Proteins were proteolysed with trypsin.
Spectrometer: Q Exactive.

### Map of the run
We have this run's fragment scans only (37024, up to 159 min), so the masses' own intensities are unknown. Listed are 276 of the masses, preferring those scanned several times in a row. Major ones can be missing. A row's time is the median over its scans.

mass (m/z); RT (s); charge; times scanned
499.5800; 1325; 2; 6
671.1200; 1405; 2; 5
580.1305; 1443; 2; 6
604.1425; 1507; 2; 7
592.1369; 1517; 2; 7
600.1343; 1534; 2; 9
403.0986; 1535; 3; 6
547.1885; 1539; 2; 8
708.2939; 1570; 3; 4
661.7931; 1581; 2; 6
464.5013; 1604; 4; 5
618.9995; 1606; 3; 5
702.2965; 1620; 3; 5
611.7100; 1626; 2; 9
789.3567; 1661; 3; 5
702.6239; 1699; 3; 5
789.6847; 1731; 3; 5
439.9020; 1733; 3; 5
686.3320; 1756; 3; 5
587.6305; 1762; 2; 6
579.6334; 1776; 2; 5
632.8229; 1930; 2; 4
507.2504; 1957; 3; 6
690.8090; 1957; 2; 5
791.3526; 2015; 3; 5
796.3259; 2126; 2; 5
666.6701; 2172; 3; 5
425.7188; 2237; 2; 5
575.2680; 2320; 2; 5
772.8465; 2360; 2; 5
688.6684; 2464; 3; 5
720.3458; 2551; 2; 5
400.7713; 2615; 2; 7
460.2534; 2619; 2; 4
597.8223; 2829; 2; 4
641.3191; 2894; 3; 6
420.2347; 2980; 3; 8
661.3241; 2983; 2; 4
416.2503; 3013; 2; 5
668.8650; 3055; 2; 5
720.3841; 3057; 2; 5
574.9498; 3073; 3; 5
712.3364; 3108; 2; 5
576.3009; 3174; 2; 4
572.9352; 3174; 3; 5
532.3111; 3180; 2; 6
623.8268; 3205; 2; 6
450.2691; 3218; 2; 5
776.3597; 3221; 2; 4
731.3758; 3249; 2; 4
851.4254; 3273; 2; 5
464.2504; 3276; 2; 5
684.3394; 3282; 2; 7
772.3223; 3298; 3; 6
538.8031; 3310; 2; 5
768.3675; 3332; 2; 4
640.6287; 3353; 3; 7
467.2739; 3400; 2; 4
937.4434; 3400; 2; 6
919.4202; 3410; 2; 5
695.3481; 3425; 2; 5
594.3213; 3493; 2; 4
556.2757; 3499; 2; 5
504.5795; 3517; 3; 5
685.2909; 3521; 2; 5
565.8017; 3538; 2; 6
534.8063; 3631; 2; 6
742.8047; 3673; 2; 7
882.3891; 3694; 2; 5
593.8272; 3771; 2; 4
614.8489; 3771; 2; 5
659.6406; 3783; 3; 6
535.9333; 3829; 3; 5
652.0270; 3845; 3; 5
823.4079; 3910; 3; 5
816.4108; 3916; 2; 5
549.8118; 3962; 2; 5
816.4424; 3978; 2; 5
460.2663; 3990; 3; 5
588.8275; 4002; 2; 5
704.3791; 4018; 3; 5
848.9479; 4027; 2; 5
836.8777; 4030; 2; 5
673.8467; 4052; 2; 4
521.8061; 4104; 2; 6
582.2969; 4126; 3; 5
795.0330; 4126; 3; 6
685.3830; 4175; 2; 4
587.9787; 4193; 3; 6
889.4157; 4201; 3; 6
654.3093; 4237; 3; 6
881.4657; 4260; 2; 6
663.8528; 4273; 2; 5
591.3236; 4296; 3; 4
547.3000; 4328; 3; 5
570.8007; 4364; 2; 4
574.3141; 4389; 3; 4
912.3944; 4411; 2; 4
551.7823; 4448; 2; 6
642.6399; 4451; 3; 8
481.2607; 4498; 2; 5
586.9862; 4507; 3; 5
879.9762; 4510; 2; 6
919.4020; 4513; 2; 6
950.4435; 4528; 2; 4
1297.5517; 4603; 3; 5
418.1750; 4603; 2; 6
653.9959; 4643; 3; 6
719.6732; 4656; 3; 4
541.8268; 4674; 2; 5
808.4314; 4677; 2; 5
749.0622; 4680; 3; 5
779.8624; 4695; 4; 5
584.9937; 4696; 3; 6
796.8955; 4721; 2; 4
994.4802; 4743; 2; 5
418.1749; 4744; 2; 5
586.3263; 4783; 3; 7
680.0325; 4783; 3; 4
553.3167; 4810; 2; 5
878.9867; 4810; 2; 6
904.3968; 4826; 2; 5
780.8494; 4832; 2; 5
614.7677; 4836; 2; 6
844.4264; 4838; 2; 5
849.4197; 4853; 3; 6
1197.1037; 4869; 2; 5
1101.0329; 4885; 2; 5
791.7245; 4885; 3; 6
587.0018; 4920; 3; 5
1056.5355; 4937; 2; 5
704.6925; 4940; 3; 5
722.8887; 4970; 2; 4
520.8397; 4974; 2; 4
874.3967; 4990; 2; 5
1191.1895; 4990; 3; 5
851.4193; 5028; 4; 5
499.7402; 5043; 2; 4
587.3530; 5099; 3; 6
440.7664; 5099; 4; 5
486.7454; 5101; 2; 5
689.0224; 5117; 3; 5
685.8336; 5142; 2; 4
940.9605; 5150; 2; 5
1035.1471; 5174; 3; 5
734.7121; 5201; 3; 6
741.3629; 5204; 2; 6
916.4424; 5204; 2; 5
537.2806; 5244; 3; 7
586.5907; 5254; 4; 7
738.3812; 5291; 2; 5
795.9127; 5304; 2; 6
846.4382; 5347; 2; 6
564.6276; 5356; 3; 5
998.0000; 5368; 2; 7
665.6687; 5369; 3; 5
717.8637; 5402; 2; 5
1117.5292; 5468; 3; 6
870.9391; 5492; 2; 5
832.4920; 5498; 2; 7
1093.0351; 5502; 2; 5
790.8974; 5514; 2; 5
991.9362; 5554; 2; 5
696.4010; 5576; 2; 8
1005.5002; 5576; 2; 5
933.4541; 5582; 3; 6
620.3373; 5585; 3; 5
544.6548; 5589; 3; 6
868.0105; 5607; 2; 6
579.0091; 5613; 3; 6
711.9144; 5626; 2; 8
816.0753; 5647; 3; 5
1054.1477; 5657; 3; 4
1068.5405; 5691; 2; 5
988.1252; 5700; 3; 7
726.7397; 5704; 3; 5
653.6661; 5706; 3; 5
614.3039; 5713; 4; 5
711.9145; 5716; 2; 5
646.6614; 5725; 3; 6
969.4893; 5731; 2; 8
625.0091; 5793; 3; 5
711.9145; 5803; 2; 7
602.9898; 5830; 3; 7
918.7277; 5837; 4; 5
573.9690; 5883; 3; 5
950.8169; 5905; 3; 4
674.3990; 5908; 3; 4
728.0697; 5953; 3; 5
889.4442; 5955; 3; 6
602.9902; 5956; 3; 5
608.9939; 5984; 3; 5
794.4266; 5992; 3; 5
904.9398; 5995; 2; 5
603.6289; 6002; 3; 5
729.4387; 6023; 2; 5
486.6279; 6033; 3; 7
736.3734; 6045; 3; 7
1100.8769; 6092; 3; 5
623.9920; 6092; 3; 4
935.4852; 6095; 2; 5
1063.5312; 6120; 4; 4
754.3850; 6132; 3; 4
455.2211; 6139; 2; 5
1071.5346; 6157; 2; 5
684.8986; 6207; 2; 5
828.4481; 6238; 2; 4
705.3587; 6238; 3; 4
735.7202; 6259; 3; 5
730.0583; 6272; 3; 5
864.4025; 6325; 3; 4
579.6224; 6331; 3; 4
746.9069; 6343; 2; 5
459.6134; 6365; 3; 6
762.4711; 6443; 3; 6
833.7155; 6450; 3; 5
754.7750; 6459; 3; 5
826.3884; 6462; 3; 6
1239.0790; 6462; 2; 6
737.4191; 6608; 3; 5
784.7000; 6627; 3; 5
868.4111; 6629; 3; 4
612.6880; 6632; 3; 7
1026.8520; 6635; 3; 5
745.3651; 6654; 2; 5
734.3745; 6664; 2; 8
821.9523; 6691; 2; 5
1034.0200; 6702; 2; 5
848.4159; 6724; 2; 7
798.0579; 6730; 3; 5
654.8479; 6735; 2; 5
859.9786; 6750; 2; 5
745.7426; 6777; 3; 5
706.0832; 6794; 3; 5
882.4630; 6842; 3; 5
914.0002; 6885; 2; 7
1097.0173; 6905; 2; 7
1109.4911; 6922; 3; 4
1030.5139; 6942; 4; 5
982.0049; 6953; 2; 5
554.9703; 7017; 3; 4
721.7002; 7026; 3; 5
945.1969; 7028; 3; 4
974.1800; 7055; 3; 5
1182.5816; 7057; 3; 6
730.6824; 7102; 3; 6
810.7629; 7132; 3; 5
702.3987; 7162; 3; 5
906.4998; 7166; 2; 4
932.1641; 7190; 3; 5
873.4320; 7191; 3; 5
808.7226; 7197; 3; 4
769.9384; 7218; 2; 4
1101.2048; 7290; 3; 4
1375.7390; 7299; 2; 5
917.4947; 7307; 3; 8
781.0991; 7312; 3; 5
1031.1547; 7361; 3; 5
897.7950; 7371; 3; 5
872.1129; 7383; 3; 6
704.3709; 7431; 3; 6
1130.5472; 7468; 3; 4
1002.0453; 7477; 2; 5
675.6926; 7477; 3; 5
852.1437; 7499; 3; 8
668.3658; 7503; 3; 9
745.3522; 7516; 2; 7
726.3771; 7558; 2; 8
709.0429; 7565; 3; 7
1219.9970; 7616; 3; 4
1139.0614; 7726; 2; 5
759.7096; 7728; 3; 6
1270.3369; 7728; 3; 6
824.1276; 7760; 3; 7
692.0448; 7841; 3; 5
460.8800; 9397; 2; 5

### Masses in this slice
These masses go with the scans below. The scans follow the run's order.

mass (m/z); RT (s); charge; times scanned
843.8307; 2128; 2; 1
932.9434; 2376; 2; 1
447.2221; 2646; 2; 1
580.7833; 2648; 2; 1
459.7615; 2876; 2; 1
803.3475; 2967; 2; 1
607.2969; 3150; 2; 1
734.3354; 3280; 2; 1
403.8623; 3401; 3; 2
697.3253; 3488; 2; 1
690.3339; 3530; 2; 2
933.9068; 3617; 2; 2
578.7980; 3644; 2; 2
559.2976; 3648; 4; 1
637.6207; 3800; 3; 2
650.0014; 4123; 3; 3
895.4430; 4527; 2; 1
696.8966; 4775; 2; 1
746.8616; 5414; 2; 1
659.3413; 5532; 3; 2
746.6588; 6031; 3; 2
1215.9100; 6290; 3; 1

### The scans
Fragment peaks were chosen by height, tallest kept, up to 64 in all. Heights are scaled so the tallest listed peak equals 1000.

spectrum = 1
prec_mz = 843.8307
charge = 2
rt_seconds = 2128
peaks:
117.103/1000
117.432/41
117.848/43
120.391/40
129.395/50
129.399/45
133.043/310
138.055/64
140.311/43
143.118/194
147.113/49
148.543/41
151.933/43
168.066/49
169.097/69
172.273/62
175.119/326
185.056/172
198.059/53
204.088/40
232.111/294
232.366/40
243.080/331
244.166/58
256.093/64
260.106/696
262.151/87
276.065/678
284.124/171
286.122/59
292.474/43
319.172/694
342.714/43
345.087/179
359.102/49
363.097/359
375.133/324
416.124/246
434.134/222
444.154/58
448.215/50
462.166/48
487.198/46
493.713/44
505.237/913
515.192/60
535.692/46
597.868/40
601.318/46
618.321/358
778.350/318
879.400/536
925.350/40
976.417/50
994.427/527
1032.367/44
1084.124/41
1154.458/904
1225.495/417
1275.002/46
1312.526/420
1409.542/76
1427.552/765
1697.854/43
ID: VC[Carbamidomethyl]DSAC[Carbamidomethyl]DTC[Carbamidomethyl]IGEGSR
P(correct): 99%
Next best: -
Identified fragments: 505.237 (y5), 1154.458 (y10), 1427.552 (y13), 260.106 (b2), 319.172 (y3), 276.065 (internal C[Carbamidomethyl]D), 879.400 (y8), 994.427 (y9), 1312.526 (y12), 1225.495 (y11), 363.097 (internal C[Carbamidomethyl]DS), 618.321 (y6), 175.119 (y1), 375.133 (b3), 778.350 (y7), 133.043 (imm(C(cam))), 232.111 (a2), 434.134 (internal C[Carbamidomethyl]DSA), 345.087 (internal C[Carbamidomethyl]DS-H2O), 262.151 (y2), 1409.542 (y13-H2O), 515.192 (b5-H2O), 444.154 (b4-H2O), 976.417 (y9-H2O), 448.215 (y4), 462.166 (b4)

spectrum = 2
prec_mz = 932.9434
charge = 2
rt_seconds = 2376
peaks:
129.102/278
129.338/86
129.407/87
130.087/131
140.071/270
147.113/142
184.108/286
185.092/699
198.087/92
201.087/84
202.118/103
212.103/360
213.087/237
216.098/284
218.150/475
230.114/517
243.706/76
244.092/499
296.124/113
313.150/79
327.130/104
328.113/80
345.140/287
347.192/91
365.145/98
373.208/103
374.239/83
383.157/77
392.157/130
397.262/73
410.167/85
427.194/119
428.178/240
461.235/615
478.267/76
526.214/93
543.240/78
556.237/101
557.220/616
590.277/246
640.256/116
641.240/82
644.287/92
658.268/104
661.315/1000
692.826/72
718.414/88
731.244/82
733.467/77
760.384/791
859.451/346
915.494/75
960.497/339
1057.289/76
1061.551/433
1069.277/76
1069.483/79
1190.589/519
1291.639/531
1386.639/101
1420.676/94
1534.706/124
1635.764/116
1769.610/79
ID: QTTNETETTVVAENEAK
P(correct): 99%
Next best: -
Identified fragments: 661.315 (y6), 760.384 (y7), 557.220 (b5-NH3), 461.235 (y4), 1291.639 (y12), 1190.589 (y11), 230.114 (b2), 244.092 (internal NE), 218.150 (y2), 1061.551 (y10), 212.103 (b2-H2O), 859.451 (y8), 960.497 (y9), 345.140 (internal TNE), 216.098 (internal TN), 129.102 (y1-H2O), 590.277 (y5), 428.178 (b4-NH3), 213.087 (b2-NH3), 147.113 (y1), 130.087 (y1-NH3), 427.194 (b4-H2O), 1635.764 (y15), 658.268 (b6-NH3), 327.130 (internal TNE-H2O), 202.118 (a2), 556.237 (b5-H2O), 1386.639 (b13-H2O), 1420.676 (y13), 644.287 (y6-NH3), 198.087 (internal TN-H2O), 347.192 (y3), 201.087 (internal AE), 313.150 (b3-H2O)

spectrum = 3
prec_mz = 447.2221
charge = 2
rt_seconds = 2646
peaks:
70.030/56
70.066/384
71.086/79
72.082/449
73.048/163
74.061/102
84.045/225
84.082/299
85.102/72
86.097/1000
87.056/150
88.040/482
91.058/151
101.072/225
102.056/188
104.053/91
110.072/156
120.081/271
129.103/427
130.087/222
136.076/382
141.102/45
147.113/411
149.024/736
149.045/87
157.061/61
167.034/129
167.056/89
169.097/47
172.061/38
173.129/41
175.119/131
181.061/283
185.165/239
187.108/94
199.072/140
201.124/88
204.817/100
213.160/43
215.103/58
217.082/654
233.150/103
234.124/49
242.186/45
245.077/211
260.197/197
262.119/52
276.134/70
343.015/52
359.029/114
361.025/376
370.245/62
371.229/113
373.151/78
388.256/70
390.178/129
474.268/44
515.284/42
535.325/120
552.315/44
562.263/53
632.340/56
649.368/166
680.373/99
ID: EDNFQLK
P(correct): 45%
Next best: -
Identified fragments: 86.097 (imm(L/I)), 217.082 (a2), 88.040 (imm(D)), 129.103 (y1-H2O), 147.113 (y1), 84.082 (imm(K-NH3)), 120.081 (imm(F)), 84.045 (imm(E-H2O)), 101.072 (imm(Q)), 130.087 (y1-NH3), 245.077 (b2), 260.197 (y2), 102.056 (a1), 649.368 (y5), 87.056 (imm(N)), 390.178 (internal NFQ), 535.325 (y4), 371.229 (y3-NH3), 388.256 (y3), 370.245 (y3-H2O), 632.340 (y5-NH3), 242.186 (y2-H2O)

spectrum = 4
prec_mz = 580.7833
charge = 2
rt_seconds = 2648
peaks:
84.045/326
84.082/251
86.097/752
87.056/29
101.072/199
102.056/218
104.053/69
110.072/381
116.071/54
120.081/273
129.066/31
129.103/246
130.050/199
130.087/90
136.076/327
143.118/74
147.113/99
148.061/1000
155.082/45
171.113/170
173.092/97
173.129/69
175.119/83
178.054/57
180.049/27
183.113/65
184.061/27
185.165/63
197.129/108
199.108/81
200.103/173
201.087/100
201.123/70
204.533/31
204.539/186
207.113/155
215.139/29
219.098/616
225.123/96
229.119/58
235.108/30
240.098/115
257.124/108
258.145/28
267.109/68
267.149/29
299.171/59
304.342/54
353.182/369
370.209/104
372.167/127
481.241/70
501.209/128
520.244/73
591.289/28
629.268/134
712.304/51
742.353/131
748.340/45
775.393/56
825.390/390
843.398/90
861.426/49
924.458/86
ID: AYHEQLTVAE
P(correct): 99%
Next best: -
Identified fragments: 148.061 (y1), 86.097 (imm(L/I)), 219.098 (y2), 825.390 (b7-H2O), 110.072 (imm(H)), 136.076 (imm(Y)), 84.045 (imm(E-H2O)), 102.056 (imm(E)), 101.072 (imm(Q)), 130.050 (y1-H2O), 171.113 (internal VA), 207.113 (a2), 629.268 (b5), 742.353 (b6), 501.209 (b4), 372.167 (b3), 197.129 (internal LT-H2O), 201.087 (y2-H2O), 843.398 (b7), 924.458 (b8-H2O), 143.118 (internal VA-CO), 201.123 (internal TV), 173.129 (internal TV-CO), 267.109 (internal HE), 183.113 (internal TV-H2O), 235.108 (b2), 215.139 (internal LT)

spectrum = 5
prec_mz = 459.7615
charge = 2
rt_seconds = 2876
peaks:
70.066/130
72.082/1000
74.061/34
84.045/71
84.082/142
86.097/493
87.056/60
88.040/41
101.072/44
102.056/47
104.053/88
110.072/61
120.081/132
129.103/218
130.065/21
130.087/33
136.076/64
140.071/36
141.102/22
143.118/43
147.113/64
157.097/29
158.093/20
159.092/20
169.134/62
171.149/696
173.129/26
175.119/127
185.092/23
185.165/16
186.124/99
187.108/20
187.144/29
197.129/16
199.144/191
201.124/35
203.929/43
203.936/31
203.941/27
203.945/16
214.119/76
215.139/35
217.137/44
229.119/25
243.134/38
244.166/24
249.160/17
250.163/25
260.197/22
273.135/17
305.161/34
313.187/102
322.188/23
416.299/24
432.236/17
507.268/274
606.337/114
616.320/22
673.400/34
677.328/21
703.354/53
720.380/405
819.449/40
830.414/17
ID: VVNVGQFR
P(correct): 99%
Next best: -
Identified fragments: 72.082 (imm(V)), 171.149 (a2), 720.380 (y6), 507.268 (y4), 129.103 (internal VG-CO), 199.144 (b2), 120.081 (imm(F)), 175.119 (y1), 606.337 (y5), 313.187 (b3), 186.124 (internal VN-CO), 214.119 (internal VN), 84.045 (imm(Q-NH3)), 87.056 (imm(N)), 703.354 (y6-NH3), 101.072 (imm(Q)), 819.449 (y7), 305.161 (y2-NH3), 157.097 (internal VG), 322.188 (y2), 158.093 (y1-NH3), 432.236 (y3-H2O)

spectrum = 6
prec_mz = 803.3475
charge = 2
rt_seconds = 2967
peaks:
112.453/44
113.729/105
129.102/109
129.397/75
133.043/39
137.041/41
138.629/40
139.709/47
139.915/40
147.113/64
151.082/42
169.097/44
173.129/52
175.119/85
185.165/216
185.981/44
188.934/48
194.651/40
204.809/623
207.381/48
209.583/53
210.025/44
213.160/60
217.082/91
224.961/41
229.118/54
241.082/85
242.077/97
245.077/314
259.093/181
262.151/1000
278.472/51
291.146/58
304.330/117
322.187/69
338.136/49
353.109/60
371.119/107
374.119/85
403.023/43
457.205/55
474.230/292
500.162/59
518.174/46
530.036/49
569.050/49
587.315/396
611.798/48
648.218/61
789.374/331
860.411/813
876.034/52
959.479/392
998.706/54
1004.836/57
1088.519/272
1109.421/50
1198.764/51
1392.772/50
ID: GSDEEEVASDLPDSR
P(correct): 99%
Next best: -
Identified fragments: 262.151 (y2), 860.411 (y8), 587.315 (y5), 959.479 (y9), 789.374 (y7), 245.077 (internal DE), 474.230 (y4), 1088.519 (y10), 259.093 (internal EE), 371.119 (b4-H2O), 242.077 (b3-H2O), 217.082 (internal DE-CO), 241.082 (internal EE-H2O), 175.119 (y1), 374.119 (internal DEE), 500.162 (b5-H2O), 457.205 (y4-NH3), 229.118 (internal EV), 518.174 (b5)

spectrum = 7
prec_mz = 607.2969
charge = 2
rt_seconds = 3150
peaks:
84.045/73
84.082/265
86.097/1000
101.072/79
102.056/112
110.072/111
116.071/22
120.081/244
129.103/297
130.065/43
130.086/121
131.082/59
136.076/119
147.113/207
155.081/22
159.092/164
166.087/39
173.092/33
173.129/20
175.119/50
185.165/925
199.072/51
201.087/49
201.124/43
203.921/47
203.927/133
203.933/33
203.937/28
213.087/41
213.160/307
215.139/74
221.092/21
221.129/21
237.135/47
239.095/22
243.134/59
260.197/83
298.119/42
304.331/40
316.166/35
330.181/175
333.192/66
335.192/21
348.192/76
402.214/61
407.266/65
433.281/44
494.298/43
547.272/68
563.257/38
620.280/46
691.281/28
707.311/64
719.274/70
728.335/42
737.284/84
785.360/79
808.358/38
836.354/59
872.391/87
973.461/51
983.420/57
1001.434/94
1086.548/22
ID: VIESGPNDHVF
P(correct): 90%
Next best: -
Identified fragments: 86.097 (imm(L/I)), 185.165 (a2), 213.160 (b2), 120.081 (imm(F)), 102.056 (imm(E)), 110.072 (imm(H)), 1001.434 (y9), 872.391 (y8), 785.360 (y7), 215.139 (internal IE-CO), 84.045 (imm(E-H2O)), 402.214 (y3), 243.134 (internal IE), 983.420 (y9-H2O), 237.135 (internal HV), 728.335 (y6), 166.087 (y1), 563.257 (internal PNDHV), 155.081 (internal GP)

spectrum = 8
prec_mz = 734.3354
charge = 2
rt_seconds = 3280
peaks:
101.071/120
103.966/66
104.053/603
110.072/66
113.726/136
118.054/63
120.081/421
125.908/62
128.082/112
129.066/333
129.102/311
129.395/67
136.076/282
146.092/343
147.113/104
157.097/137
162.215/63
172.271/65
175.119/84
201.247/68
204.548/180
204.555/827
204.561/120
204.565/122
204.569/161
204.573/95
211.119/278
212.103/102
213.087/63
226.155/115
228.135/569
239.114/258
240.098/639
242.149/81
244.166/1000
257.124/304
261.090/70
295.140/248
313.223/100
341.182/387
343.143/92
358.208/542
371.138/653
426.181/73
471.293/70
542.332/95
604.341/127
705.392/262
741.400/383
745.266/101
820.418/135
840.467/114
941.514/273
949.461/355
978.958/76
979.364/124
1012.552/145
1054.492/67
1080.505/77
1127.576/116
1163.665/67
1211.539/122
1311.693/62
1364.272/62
ID: QQMMEDYAINPK
P(correct): 99%
Next best: -
Identified fragments: 244.166 (y2), 371.138 (b3-NH3), 240.098 (b2-NH3), 104.053 (imm(M)), 358.208 (y3), 341.182 (y3-NH3), 949.461 (y8), 129.102 (y1-H2O), 257.124 (b2), 136.076 (imm(Y)), 705.392 (y6), 239.114 (b2-H2O), 820.418 (y7), 979.364 (b8-H2O), 1211.539 (y10), 101.071 (a1), 226.155 (y2-H2O), 147.113 (y1), 212.103 (internal NP), 745.266 (b6-H2O), 542.332 (y5), 1080.505 (y9), 471.293 (y4), 261.090 (internal ME)
Likely also present: VGALDATVHTVTAGR [z=2] - 157.097 (b2), 175.119 (y1), 228.135 (b3), 604.341 (y6), 741.400 (y7), 840.467 (y8), 941.514 (y9), 1012.552 (y10), 1127.576 (y11), 1311.693 (y13)

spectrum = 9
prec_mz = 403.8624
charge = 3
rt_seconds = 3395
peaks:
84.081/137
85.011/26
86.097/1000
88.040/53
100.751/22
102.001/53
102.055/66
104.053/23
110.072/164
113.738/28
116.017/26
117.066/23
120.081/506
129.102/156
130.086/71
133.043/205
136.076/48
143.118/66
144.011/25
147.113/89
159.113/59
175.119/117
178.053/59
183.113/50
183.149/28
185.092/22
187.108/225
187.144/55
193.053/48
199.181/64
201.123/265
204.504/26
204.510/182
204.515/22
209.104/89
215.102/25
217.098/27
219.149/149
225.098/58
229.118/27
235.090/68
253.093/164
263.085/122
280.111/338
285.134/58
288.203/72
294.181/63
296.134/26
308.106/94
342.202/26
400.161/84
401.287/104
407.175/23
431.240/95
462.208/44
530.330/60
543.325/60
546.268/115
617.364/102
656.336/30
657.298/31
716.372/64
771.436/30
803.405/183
ID: C[Carbamidomethyl]FVSGIDHFK
P(correct): 99%
Next best: -
Identified fragments: 86.097 (imm(L/I)), 120.081 (imm(F)), 280.111 (a2), 201.123 (internal ID-CO), 187.108 (internal VS), 133.043 (a1), 803.405 (y7), 110.072 (imm(H)), 253.093 (internal DH), 129.102 (y1-H2O), 84.081 (imm(K-NH3)), 546.268 (y4), 431.240 (y3), 308.106 (b2), 147.113 (y1), 400.161 (internal DHF), 130.086 (y1-NH3), 716.372 (y6), 294.181 (y2), 159.113 (internal VS-CO), 285.134 (internal HF), 225.098 (internal DH-CO), 88.040 (imm(D)), 229.118 (internal ID), 407.175 (b3)

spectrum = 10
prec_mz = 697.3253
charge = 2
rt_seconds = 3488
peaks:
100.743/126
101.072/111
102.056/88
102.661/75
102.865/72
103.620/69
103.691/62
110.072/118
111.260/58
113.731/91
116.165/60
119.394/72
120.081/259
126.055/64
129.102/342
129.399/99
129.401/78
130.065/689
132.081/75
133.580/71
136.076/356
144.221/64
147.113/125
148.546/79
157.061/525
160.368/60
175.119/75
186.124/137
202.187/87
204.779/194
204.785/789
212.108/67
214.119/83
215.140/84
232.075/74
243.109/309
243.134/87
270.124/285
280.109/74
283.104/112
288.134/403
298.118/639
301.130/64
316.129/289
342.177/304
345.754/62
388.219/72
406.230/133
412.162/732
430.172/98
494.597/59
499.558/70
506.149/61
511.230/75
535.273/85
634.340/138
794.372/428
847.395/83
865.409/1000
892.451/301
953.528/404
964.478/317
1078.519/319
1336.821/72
ID: EWNVAC[Carbamidomethyl]VETSAK
P(correct): 99%
Next best: -
Identified fragments: 865.409 (y8), 412.162 (b3-H2O), 298.118 (b2-H2O), 794.372 (y7), 288.134 (a2), 129.102 (y1-H2O), 1078.519 (y10), 964.478 (y9), 316.129 (b2), 634.340 (y6), 186.124 (internal NV-CO), 406.230 (y4), 147.113 (y1), 430.172 (b3), 102.056 (a1), 535.273 (y5), 214.119 (internal NV), 847.395 (y8-H2O), 511.230 (b4-H2O), 232.075 (internal AC[Carbamidomethyl]), 388.219 (y4-H2O), 301.130 (internal WN)

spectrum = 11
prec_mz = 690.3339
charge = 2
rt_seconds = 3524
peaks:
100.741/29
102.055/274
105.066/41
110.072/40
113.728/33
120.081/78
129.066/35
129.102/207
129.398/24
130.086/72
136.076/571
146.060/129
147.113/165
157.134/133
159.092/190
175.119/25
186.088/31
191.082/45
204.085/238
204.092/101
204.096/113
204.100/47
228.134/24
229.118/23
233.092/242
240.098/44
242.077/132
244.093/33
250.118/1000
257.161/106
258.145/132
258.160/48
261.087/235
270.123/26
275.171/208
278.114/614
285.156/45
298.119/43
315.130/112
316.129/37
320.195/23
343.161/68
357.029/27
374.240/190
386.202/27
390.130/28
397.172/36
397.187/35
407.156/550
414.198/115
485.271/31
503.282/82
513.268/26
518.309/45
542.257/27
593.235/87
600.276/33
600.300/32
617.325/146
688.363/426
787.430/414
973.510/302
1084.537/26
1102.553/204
ID: NYEWVANEVQK
P(correct): 99%
Next best: -
Identified fragments: 250.118 (a2), 278.114 (b2), 136.076 (imm(Y)), 407.156 (b3), 688.363 (y6), 787.430 (y7), 973.510 (y8), 102.055 (imm(E)), 261.087 (b2-NH3), 275.171 (y2), 129.102 (y1-H2O), 1102.553 (y9), 159.092 (imm(W)), 374.240 (y3), 147.113 (y1), 617.325 (y5), 258.145 (y2-NH3), 414.198 (internal VANE), 315.130 (internal ANE), 257.161 (y2-H2O), 593.235 (b4), 503.282 (y4), 130.086 (y1-NH3), 343.161 (internal NEV), 285.156 (internal VAN), 298.119 (internal EW-H2O), 316.129 (internal EW), 244.093 (internal NE), 600.300 (y5-NH3), 485.271 (y4-H2O), 186.088 (internal AN), 390.130 (b3-NH3), 1084.537 (y9-H2O), 228.134 (internal VQ), 229.118 (internal EV)

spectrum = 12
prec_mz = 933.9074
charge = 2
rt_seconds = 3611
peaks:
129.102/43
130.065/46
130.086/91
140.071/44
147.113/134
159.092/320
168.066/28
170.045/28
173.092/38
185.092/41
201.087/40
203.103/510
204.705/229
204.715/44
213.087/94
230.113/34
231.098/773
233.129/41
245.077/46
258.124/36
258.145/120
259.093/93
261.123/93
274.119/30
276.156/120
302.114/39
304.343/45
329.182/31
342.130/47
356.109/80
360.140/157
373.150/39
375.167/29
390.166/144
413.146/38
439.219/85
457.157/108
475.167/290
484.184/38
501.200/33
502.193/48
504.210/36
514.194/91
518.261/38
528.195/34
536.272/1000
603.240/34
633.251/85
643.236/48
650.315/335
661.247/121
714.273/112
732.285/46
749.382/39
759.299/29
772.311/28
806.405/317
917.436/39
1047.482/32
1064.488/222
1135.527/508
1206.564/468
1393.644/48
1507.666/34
ID: TEEDWAAEEGVNPYEK
P(correct): 99%
Next best: -
Identified fragments: 536.272 (y4), 231.098 (b2), 203.103 (a2), 1135.527 (y10), 1206.564 (y11), 650.315 (y5), 159.092 (imm(W)), 806.405 (y7), 475.167 (b4), 1064.488 (y9), 360.140 (b3), 390.166 (internal PYE), 147.113 (y1), 661.247 (b5), 276.156 (y2), 258.145 (y2-H2O), 714.273 (b6-H2O), 457.157 (b4-H2O), 213.087 (b2-H2O), 259.093 (internal EE), 261.123 (internal PY), 130.086 (y1-NH3), 633.251 (a5), 439.219 (y3), 502.193 (internal EDWA), 643.236 (b5-H2O), 342.130 (b3-H2O), 732.285 (b6), 245.077 (internal ED), 129.102 (y1-H2O), 233.129 (internal PY-CO), 201.087 (internal AE), 302.114 (internal DW), 917.436 (y8-H2O), 749.382 (y6), 373.150 (internal DWA), 518.261 (y4-H2O), 173.092 (internal AE-CO), 258.124 (internal WA), 504.210 (internal NPYE), 1507.666 (y13), 274.119 (internal DW-CO), 375.167 (internal NPY)

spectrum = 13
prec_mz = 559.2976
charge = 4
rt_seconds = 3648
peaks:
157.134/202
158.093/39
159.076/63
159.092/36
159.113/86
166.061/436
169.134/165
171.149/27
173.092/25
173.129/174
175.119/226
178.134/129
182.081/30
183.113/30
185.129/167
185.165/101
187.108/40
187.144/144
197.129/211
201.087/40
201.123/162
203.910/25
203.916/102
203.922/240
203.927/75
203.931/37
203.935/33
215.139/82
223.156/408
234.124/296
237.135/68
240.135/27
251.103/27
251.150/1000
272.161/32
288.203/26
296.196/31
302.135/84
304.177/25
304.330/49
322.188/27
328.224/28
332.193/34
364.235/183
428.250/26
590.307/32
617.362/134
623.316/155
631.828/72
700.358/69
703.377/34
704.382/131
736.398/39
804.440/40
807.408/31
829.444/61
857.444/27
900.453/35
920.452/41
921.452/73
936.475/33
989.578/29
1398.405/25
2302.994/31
ID: IHIASVDVHNYRPDEVTLR
P(correct): 99%
Next best: -
Identified fragments: 251.150 (b2), 223.156 (a2), 175.119 (y1), 364.235 (b3), 623.316 (y10-NH3^2), 617.362 (y5), 302.135 (internal SVD), 631.828 (y10^2), 700.358 (y11^2), 829.444 (y7), 158.093 (y1-NH3), 736.398 (b7), 900.453 (y15^2), 703.377 (b12^2), 272.161 (internal IAS), 807.408 (y13^2), 322.188 (internal HIA), 288.203 (y2)

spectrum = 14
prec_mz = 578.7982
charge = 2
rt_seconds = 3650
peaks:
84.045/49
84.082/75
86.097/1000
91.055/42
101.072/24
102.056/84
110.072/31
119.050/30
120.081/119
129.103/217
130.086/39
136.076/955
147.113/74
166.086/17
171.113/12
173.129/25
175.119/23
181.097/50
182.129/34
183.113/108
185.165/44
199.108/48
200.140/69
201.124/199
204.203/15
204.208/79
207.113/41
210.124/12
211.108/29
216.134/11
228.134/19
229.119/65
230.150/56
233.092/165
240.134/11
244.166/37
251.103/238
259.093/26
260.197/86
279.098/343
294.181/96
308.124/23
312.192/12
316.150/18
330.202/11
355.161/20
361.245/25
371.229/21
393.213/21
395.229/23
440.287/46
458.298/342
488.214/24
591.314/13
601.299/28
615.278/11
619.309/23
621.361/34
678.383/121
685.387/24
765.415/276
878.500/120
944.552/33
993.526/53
ID: YDISGYPTLK
P(correct): 99%
Next best: -
Identified fragments: 86.097 (imm(L/I)), 136.076 (imm(Y)), 279.098 (b2), 458.298 (y4), 765.415 (y7), 251.103 (a2), 129.103 (y1-H2O), 201.124 (internal IS), 678.383 (y6), 878.500 (y8), 183.113 (internal IS-H2O), 294.181 (internal PTL-H2O), 260.197 (y2), 84.082 (imm(K-NH3)), 147.113 (y1), 229.119 (internal DI), 993.526 (y9), 181.097 (internal PT-H2O), 199.108 (internal PT), 440.287 (y4-H2O), 130.086 (y1-NH3), 621.361 (y5), 361.245 (y3), 173.129 (internal IS-CO), 308.124 (internal SGY), 316.150 (internal DIS), 312.192 (internal PTL), 171.113 (internal PT-CO)

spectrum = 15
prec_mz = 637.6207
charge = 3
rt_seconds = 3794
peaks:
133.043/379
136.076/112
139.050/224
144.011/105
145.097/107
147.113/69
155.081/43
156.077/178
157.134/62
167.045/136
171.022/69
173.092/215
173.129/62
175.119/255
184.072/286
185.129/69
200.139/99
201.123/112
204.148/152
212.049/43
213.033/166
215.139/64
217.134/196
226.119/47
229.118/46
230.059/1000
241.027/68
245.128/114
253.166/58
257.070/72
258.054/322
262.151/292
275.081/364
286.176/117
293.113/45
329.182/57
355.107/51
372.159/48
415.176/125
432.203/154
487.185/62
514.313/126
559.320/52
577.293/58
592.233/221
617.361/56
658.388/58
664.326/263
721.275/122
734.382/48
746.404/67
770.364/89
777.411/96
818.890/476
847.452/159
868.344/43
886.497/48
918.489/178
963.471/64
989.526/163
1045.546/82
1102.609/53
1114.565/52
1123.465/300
ID: C[Carbamidomethyl]NPFLRPGTFEC[Carbamidomethyl]PC[Carbamidomethyl]R
P(correct): 99%
Next best: -
Identified fragments: 818.890 (y13^2), 133.043 (a1), 275.081 (b2), 258.054 (b2-NH3), 1123.465 (y9), 175.119 (y1), 592.233 (y4), 432.203 (y3), 514.313 (internal PFLR), 415.176 (y3-NH3), 721.275 (y5), 770.364 (y12^2), 257.070 (b2-H2O), 355.107 (b3-NH3), 868.344 (y6)
Likely also present: TALAATEELSIR [z=2] - 173.092 (b2), 286.176 (b3), 617.361 (y5), 746.404 (y6), 847.452 (y7), 918.489 (y8), 989.526 (y9), 1102.609 (y10)

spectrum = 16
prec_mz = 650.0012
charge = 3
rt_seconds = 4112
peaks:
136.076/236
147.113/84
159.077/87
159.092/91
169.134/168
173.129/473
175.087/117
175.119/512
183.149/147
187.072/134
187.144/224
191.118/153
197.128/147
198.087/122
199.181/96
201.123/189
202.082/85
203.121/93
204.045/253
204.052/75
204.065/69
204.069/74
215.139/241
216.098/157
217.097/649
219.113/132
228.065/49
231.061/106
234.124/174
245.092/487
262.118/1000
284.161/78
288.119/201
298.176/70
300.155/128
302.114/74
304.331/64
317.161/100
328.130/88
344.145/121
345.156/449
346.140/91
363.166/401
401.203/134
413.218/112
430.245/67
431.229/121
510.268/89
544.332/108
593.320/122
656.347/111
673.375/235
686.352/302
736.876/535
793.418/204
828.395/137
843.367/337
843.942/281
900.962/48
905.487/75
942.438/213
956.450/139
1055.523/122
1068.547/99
ID: FNTLTGELLNGDEVNRR
P(correct): 99%
Next best: -
Identified fragments: 262.118 (b2), 736.876 (y13^2), 175.119 (y1), 245.092 (b2-NH3), 345.156 (b3-H2O), 363.166 (b3), 686.352 (y12^2), 843.942 (y15^2), 215.139 (internal TL), 673.375 (y5), 187.144 (internal TL-CO), 942.438 (y8-NH3), 793.418 (y14^2), 288.119 (internal TGE), 234.124 (a2), 216.098 (internal NT), 197.128 (internal TL-H2O), 828.395 (y7-NH3), 401.203 (internal LTGE), 187.072 (internal GE), 300.155 (internal GEL), 1055.523 (y9-NH3), 198.087 (internal NT-H2O), 593.320 (y10^2), 344.145 (internal DEV), 656.347 (y5-NH3), 544.332 (y4), 346.140 (b3-NH3), 159.077 (internal TG), 900.962 (y16^2)

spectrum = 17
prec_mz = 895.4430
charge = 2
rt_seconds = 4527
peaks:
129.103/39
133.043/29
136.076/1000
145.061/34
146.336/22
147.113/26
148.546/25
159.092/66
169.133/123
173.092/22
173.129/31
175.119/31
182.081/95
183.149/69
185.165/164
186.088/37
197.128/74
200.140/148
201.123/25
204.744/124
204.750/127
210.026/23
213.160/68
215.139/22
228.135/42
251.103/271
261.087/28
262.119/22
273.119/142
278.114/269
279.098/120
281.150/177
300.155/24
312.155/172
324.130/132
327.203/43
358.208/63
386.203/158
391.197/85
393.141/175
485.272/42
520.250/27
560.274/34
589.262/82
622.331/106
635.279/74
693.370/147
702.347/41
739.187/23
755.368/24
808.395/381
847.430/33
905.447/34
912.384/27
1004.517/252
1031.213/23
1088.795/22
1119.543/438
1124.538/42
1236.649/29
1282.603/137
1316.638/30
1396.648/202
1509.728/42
ID: SGQLVHADPVDYNLVY
P(correct): 99%
Next best: -
Identified fragments: 136.076 (imm(Y)), 1119.543 (b11), 808.395 (b8), 251.103 (internal DY-CO), 278.114 (internal YN), 1004.517 (b10), 1396.648 (b13), 281.150 (y2), 393.141 (internal DYN), 312.155 (internal DPV), 185.165 (internal LV-CO), 386.203 (b4), 200.140 (internal NL-CO), 693.370 (b7), 273.119 (b3), 1282.603 (b12), 324.130 (internal HAD), 169.133 (internal PV-CO), 279.098 (internal DY), 622.331 (b6), 182.081 (y1), 391.197 (internal YNL), 589.262 (internal PVDYN), 197.128 (internal PV), 213.160 (internal LV), 358.208 (a4), 327.203 (internal NLV), 1509.728 (b14), 228.135 (internal NL), 485.272 (b5), 702.347 (internal PVDYNL), 186.088 (internal GQ), 560.274 (b11^2), 905.447 (b9), 145.061 (b2), 755.368 (b14^2)

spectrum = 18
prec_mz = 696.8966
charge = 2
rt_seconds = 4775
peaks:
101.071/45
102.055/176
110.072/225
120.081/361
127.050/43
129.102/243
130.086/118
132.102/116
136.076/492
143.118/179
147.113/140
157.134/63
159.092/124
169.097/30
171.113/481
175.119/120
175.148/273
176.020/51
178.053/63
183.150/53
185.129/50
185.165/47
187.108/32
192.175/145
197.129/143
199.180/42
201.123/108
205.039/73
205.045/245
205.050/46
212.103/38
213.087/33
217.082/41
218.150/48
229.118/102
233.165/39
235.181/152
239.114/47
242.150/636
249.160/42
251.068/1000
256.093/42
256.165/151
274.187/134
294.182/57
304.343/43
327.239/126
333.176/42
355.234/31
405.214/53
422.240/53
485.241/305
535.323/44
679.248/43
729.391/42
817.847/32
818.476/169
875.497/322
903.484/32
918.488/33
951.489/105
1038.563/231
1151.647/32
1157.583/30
ID: VAALYGPSVLQFK
P(correct): 99%
Next best: -
Identified fragments: 242.150 (b3), 136.076 (imm(Y)), 171.113 (b2), 120.081 (imm(F)), 875.497 (y8), 129.102 (y1-H2O), 1038.563 (y9), 143.118 (a2), 818.476 (y7), 256.165 (internal AAL), 147.113 (y1), 327.239 (a4), 130.086 (y1-NH3), 294.182 (y2), 405.214 (y3-NH3), 422.240 (y3), 101.071 (imm(Q)), 535.323 (y4), 1151.647 (y10), 355.234 (b4)

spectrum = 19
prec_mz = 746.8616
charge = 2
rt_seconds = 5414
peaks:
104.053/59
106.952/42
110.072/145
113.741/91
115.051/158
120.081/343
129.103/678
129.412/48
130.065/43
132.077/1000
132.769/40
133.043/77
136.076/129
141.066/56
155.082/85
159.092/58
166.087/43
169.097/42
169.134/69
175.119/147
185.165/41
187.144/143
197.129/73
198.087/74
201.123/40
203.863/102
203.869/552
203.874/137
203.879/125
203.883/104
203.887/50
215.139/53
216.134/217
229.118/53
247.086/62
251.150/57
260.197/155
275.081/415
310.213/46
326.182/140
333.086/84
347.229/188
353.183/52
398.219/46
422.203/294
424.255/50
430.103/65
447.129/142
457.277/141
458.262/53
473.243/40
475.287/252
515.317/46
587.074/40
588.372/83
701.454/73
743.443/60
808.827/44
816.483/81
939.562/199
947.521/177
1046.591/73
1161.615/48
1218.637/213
ID: NC[Carbamidomethyl]GDVMDLIQSKL
P(correct): 99%
Next best: -
Identified fragments: 275.081 (b2), 475.287 (y4), 1218.637 (y11), 347.229 (y3), 947.521 (y8), 260.197 (y2), 447.129 (b4), 457.277 (y4-H2O), 333.086 (internal C[Carbamidomethyl]GD), 588.372 (y5), 816.483 (y7), 133.043 (imm(C(cam))), 701.454 (y6), 1046.591 (y9), 430.103 (b4-NH3), 247.086 (a2), 104.053 (imm(M)), 458.262 (y4-NH3), 1161.615 (y10), 473.243 (internal MDLI)

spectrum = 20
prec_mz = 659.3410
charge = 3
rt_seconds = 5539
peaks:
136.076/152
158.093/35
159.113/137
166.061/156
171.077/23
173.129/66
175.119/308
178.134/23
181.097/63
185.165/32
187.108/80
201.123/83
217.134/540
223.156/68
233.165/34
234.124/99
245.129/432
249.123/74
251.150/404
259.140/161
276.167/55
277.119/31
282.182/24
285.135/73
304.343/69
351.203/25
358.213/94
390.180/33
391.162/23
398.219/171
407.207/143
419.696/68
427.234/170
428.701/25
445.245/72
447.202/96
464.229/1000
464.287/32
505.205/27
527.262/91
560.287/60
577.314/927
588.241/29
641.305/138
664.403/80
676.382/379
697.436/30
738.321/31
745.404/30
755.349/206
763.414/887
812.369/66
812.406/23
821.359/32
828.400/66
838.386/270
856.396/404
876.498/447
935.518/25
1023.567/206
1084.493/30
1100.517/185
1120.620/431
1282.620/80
ID: IHFENNTPFLSVLGMTR
P(correct): 99%
Next best: -
Identified fragments: 464.229 (y4), 577.314 (y5), 763.414 (y7), 217.134 (internal PF-CO), 876.498 (y8), 245.129 (internal PF), 1120.620 (y10), 251.150 (b2), 856.396 (b7), 676.382 (y6), 175.119 (y1), 838.386 (b7-H2O), 755.349 (b6), 1023.567 (y9), 1100.517 (b9), 398.219 (b3), 259.140 (y2-NH3), 407.207 (y3), 641.305 (b5), 159.113 (internal SV-CO), 447.202 (y4-NH3), 358.213 (internal PFL), 527.262 (b4), 201.123 (internal LS), 187.108 (internal SV), 1282.620 (b11-H2O), 249.123 (internal FE-CO), 285.135 (internal HF), 445.245 (internal PFLS), 223.156 (a2), 419.696 (b7-H2O^2), 173.129 (internal LS-CO), 828.400 (a7), 560.287 (y5-NH3), 276.167 (y2), 158.093 (y1-NH3), 390.180 (y3-NH3), 738.321 (b6-NH3), 277.119 (internal FE), 745.404 (y7-H2O), 505.205 (internal FENN), 428.701 (b7^2), 391.162 (internal FEN)

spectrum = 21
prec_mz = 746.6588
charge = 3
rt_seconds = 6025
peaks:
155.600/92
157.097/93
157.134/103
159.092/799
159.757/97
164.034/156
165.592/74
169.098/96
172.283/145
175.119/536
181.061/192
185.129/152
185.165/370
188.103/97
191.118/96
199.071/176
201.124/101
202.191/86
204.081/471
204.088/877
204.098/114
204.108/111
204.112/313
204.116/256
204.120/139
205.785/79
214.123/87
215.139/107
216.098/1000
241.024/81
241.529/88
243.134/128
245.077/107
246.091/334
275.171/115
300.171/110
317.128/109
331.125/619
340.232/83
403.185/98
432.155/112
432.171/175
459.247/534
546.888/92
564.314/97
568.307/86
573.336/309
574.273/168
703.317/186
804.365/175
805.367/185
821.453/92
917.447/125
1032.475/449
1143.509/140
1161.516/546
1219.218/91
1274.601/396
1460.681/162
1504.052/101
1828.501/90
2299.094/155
ID: SQDAMNMWLEDLTEDHFR
P(correct): 99%
Next best: -
Identified fragments: 216.098 (b2), 159.092 (imm(W)), 331.125 (b3), 1161.516 (y9), 175.119 (y1), 459.247 (y3), 1032.475 (y8), 1274.601 (y10), 246.091 (internal MN), 703.317 (y5), 199.071 (b2-NH3), 432.171 (internal NMW), 804.365 (y6), 574.273 (y4), 1460.681 (y11), 1143.509 (y9-H2O), 243.134 (internal LE), 917.447 (y7), 432.155 (internal DAMN), 300.171 (internal WL), 317.128 (internal AMN), 245.077 (internal ED), 215.139 (internal LT), 188.103 (a2)

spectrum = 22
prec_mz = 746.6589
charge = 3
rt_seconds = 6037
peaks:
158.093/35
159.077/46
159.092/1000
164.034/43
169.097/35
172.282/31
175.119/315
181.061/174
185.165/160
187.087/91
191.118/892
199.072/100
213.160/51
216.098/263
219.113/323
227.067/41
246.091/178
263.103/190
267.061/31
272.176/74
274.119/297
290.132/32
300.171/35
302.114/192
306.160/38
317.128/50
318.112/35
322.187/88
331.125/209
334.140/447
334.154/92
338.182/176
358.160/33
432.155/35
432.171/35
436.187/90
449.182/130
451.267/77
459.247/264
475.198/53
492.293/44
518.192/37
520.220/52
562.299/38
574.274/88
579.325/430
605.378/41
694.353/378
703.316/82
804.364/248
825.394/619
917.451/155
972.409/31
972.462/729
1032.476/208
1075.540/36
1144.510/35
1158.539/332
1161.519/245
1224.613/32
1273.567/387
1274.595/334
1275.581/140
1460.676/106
The same precursor as scan 21 and at about the same time. Shared peaks include scan 21's y4, y5, y6, y7, y8, y9, y10 and y11.
ID: SQDAMNMWLEDLTEDHFR
P(correct): 99%
Next best: -
Identified fragments: 159.092 (imm(W)), 1274.595 (y10), 175.119 (y1), 459.247 (y3), 216.098 (b2), 804.364 (y6), 1161.519 (y9), 331.125 (b3), 1032.476 (y8), 917.451 (y7), 1460.676 (y11), 199.072 (b2-NH3), 574.274 (y4), 322.187 (y2), 703.316 (y5), 317.128 (internal AMN), 158.093 (y1-NH3), 432.155 (internal DAMN), 318.112 (internal DAM), 432.171 (internal NMW), 358.160 (internal LED)
Likely also present: AFDWFMDQLYR [z=2] - 219.113 (b2), 334.140 (b3), 338.182 (y2), 451.267 (y3), 520.220 (b4), 579.325 (y4), 694.353 (y5), 825.394 (y6), 972.462 (y7), 1158.539 (y8), 1273.567 (y9)

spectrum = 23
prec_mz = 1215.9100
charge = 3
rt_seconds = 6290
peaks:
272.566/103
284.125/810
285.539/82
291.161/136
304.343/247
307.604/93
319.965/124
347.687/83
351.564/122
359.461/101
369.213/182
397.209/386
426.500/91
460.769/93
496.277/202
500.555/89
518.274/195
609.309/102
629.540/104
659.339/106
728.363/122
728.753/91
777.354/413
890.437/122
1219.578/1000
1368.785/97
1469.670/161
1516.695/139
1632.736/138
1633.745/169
ID: YVSMGVLSDGSSYGIPEGIVYSYPMTIGSDGQWK isolated at M+2
P(correct): 60%
Next best: -
Identified fragments: 1219.578 (y11), 284.125 (internal PEG), 777.354 (y7), 397.209 (internal GIPE), 496.277 (internal PEGIV), 518.274 (y4), 1633.745 (y14 13C), 1469.670 (y13), 1516.695 (b15), 1632.736 (y14), 890.437 (y8), 659.339 (internal PEGIVY)

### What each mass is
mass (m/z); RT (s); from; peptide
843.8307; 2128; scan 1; VC[Carbamidomethyl]DSAC[Carbamidomethyl]DTC[Carbamidomethyl]IGEGSR
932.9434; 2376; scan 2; QTTNETETTVVAENEAK
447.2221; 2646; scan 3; EDNFQLK (only a guess)
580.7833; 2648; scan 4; AYHEQLTVAE
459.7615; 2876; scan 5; VVNVGQFR
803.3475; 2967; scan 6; GSDEEEVASDLPDSR
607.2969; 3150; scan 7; VIESGPNDHVF
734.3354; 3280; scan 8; QQMMEDYAINPK
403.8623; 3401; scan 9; C[Carbamidomethyl]FVSGIDHFK
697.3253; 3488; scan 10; EWNVAC[Carbamidomethyl]VETSAK
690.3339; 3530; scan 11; NYEWVANEVQK
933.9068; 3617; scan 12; TEEDWAAEEGVNPYEK
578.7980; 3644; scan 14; YDISGYPTLK
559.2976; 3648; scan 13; IHIASVDVHNYRPDEVTLR
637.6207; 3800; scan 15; C[Carbamidomethyl]NPFLRPGTFEC[Carbamidomethyl]PC[Carbamidomethyl]R
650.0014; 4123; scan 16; FNTLTGELLNGDEVNRR
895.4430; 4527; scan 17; SGQLVHADPVDYNLVY
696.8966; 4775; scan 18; VAALYGPSVLQFK
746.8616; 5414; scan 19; NC[Carbamidomethyl]GDVMDLIQSKL
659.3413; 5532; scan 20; IHFENNTPFLSVLGMTR
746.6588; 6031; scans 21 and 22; SQDAMNMWLEDLTEDHFR
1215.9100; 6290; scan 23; YVSMGVLSDGSSYGIPEGIVYSYPMTIGSDGQWK isolated at M+2 (uncertain)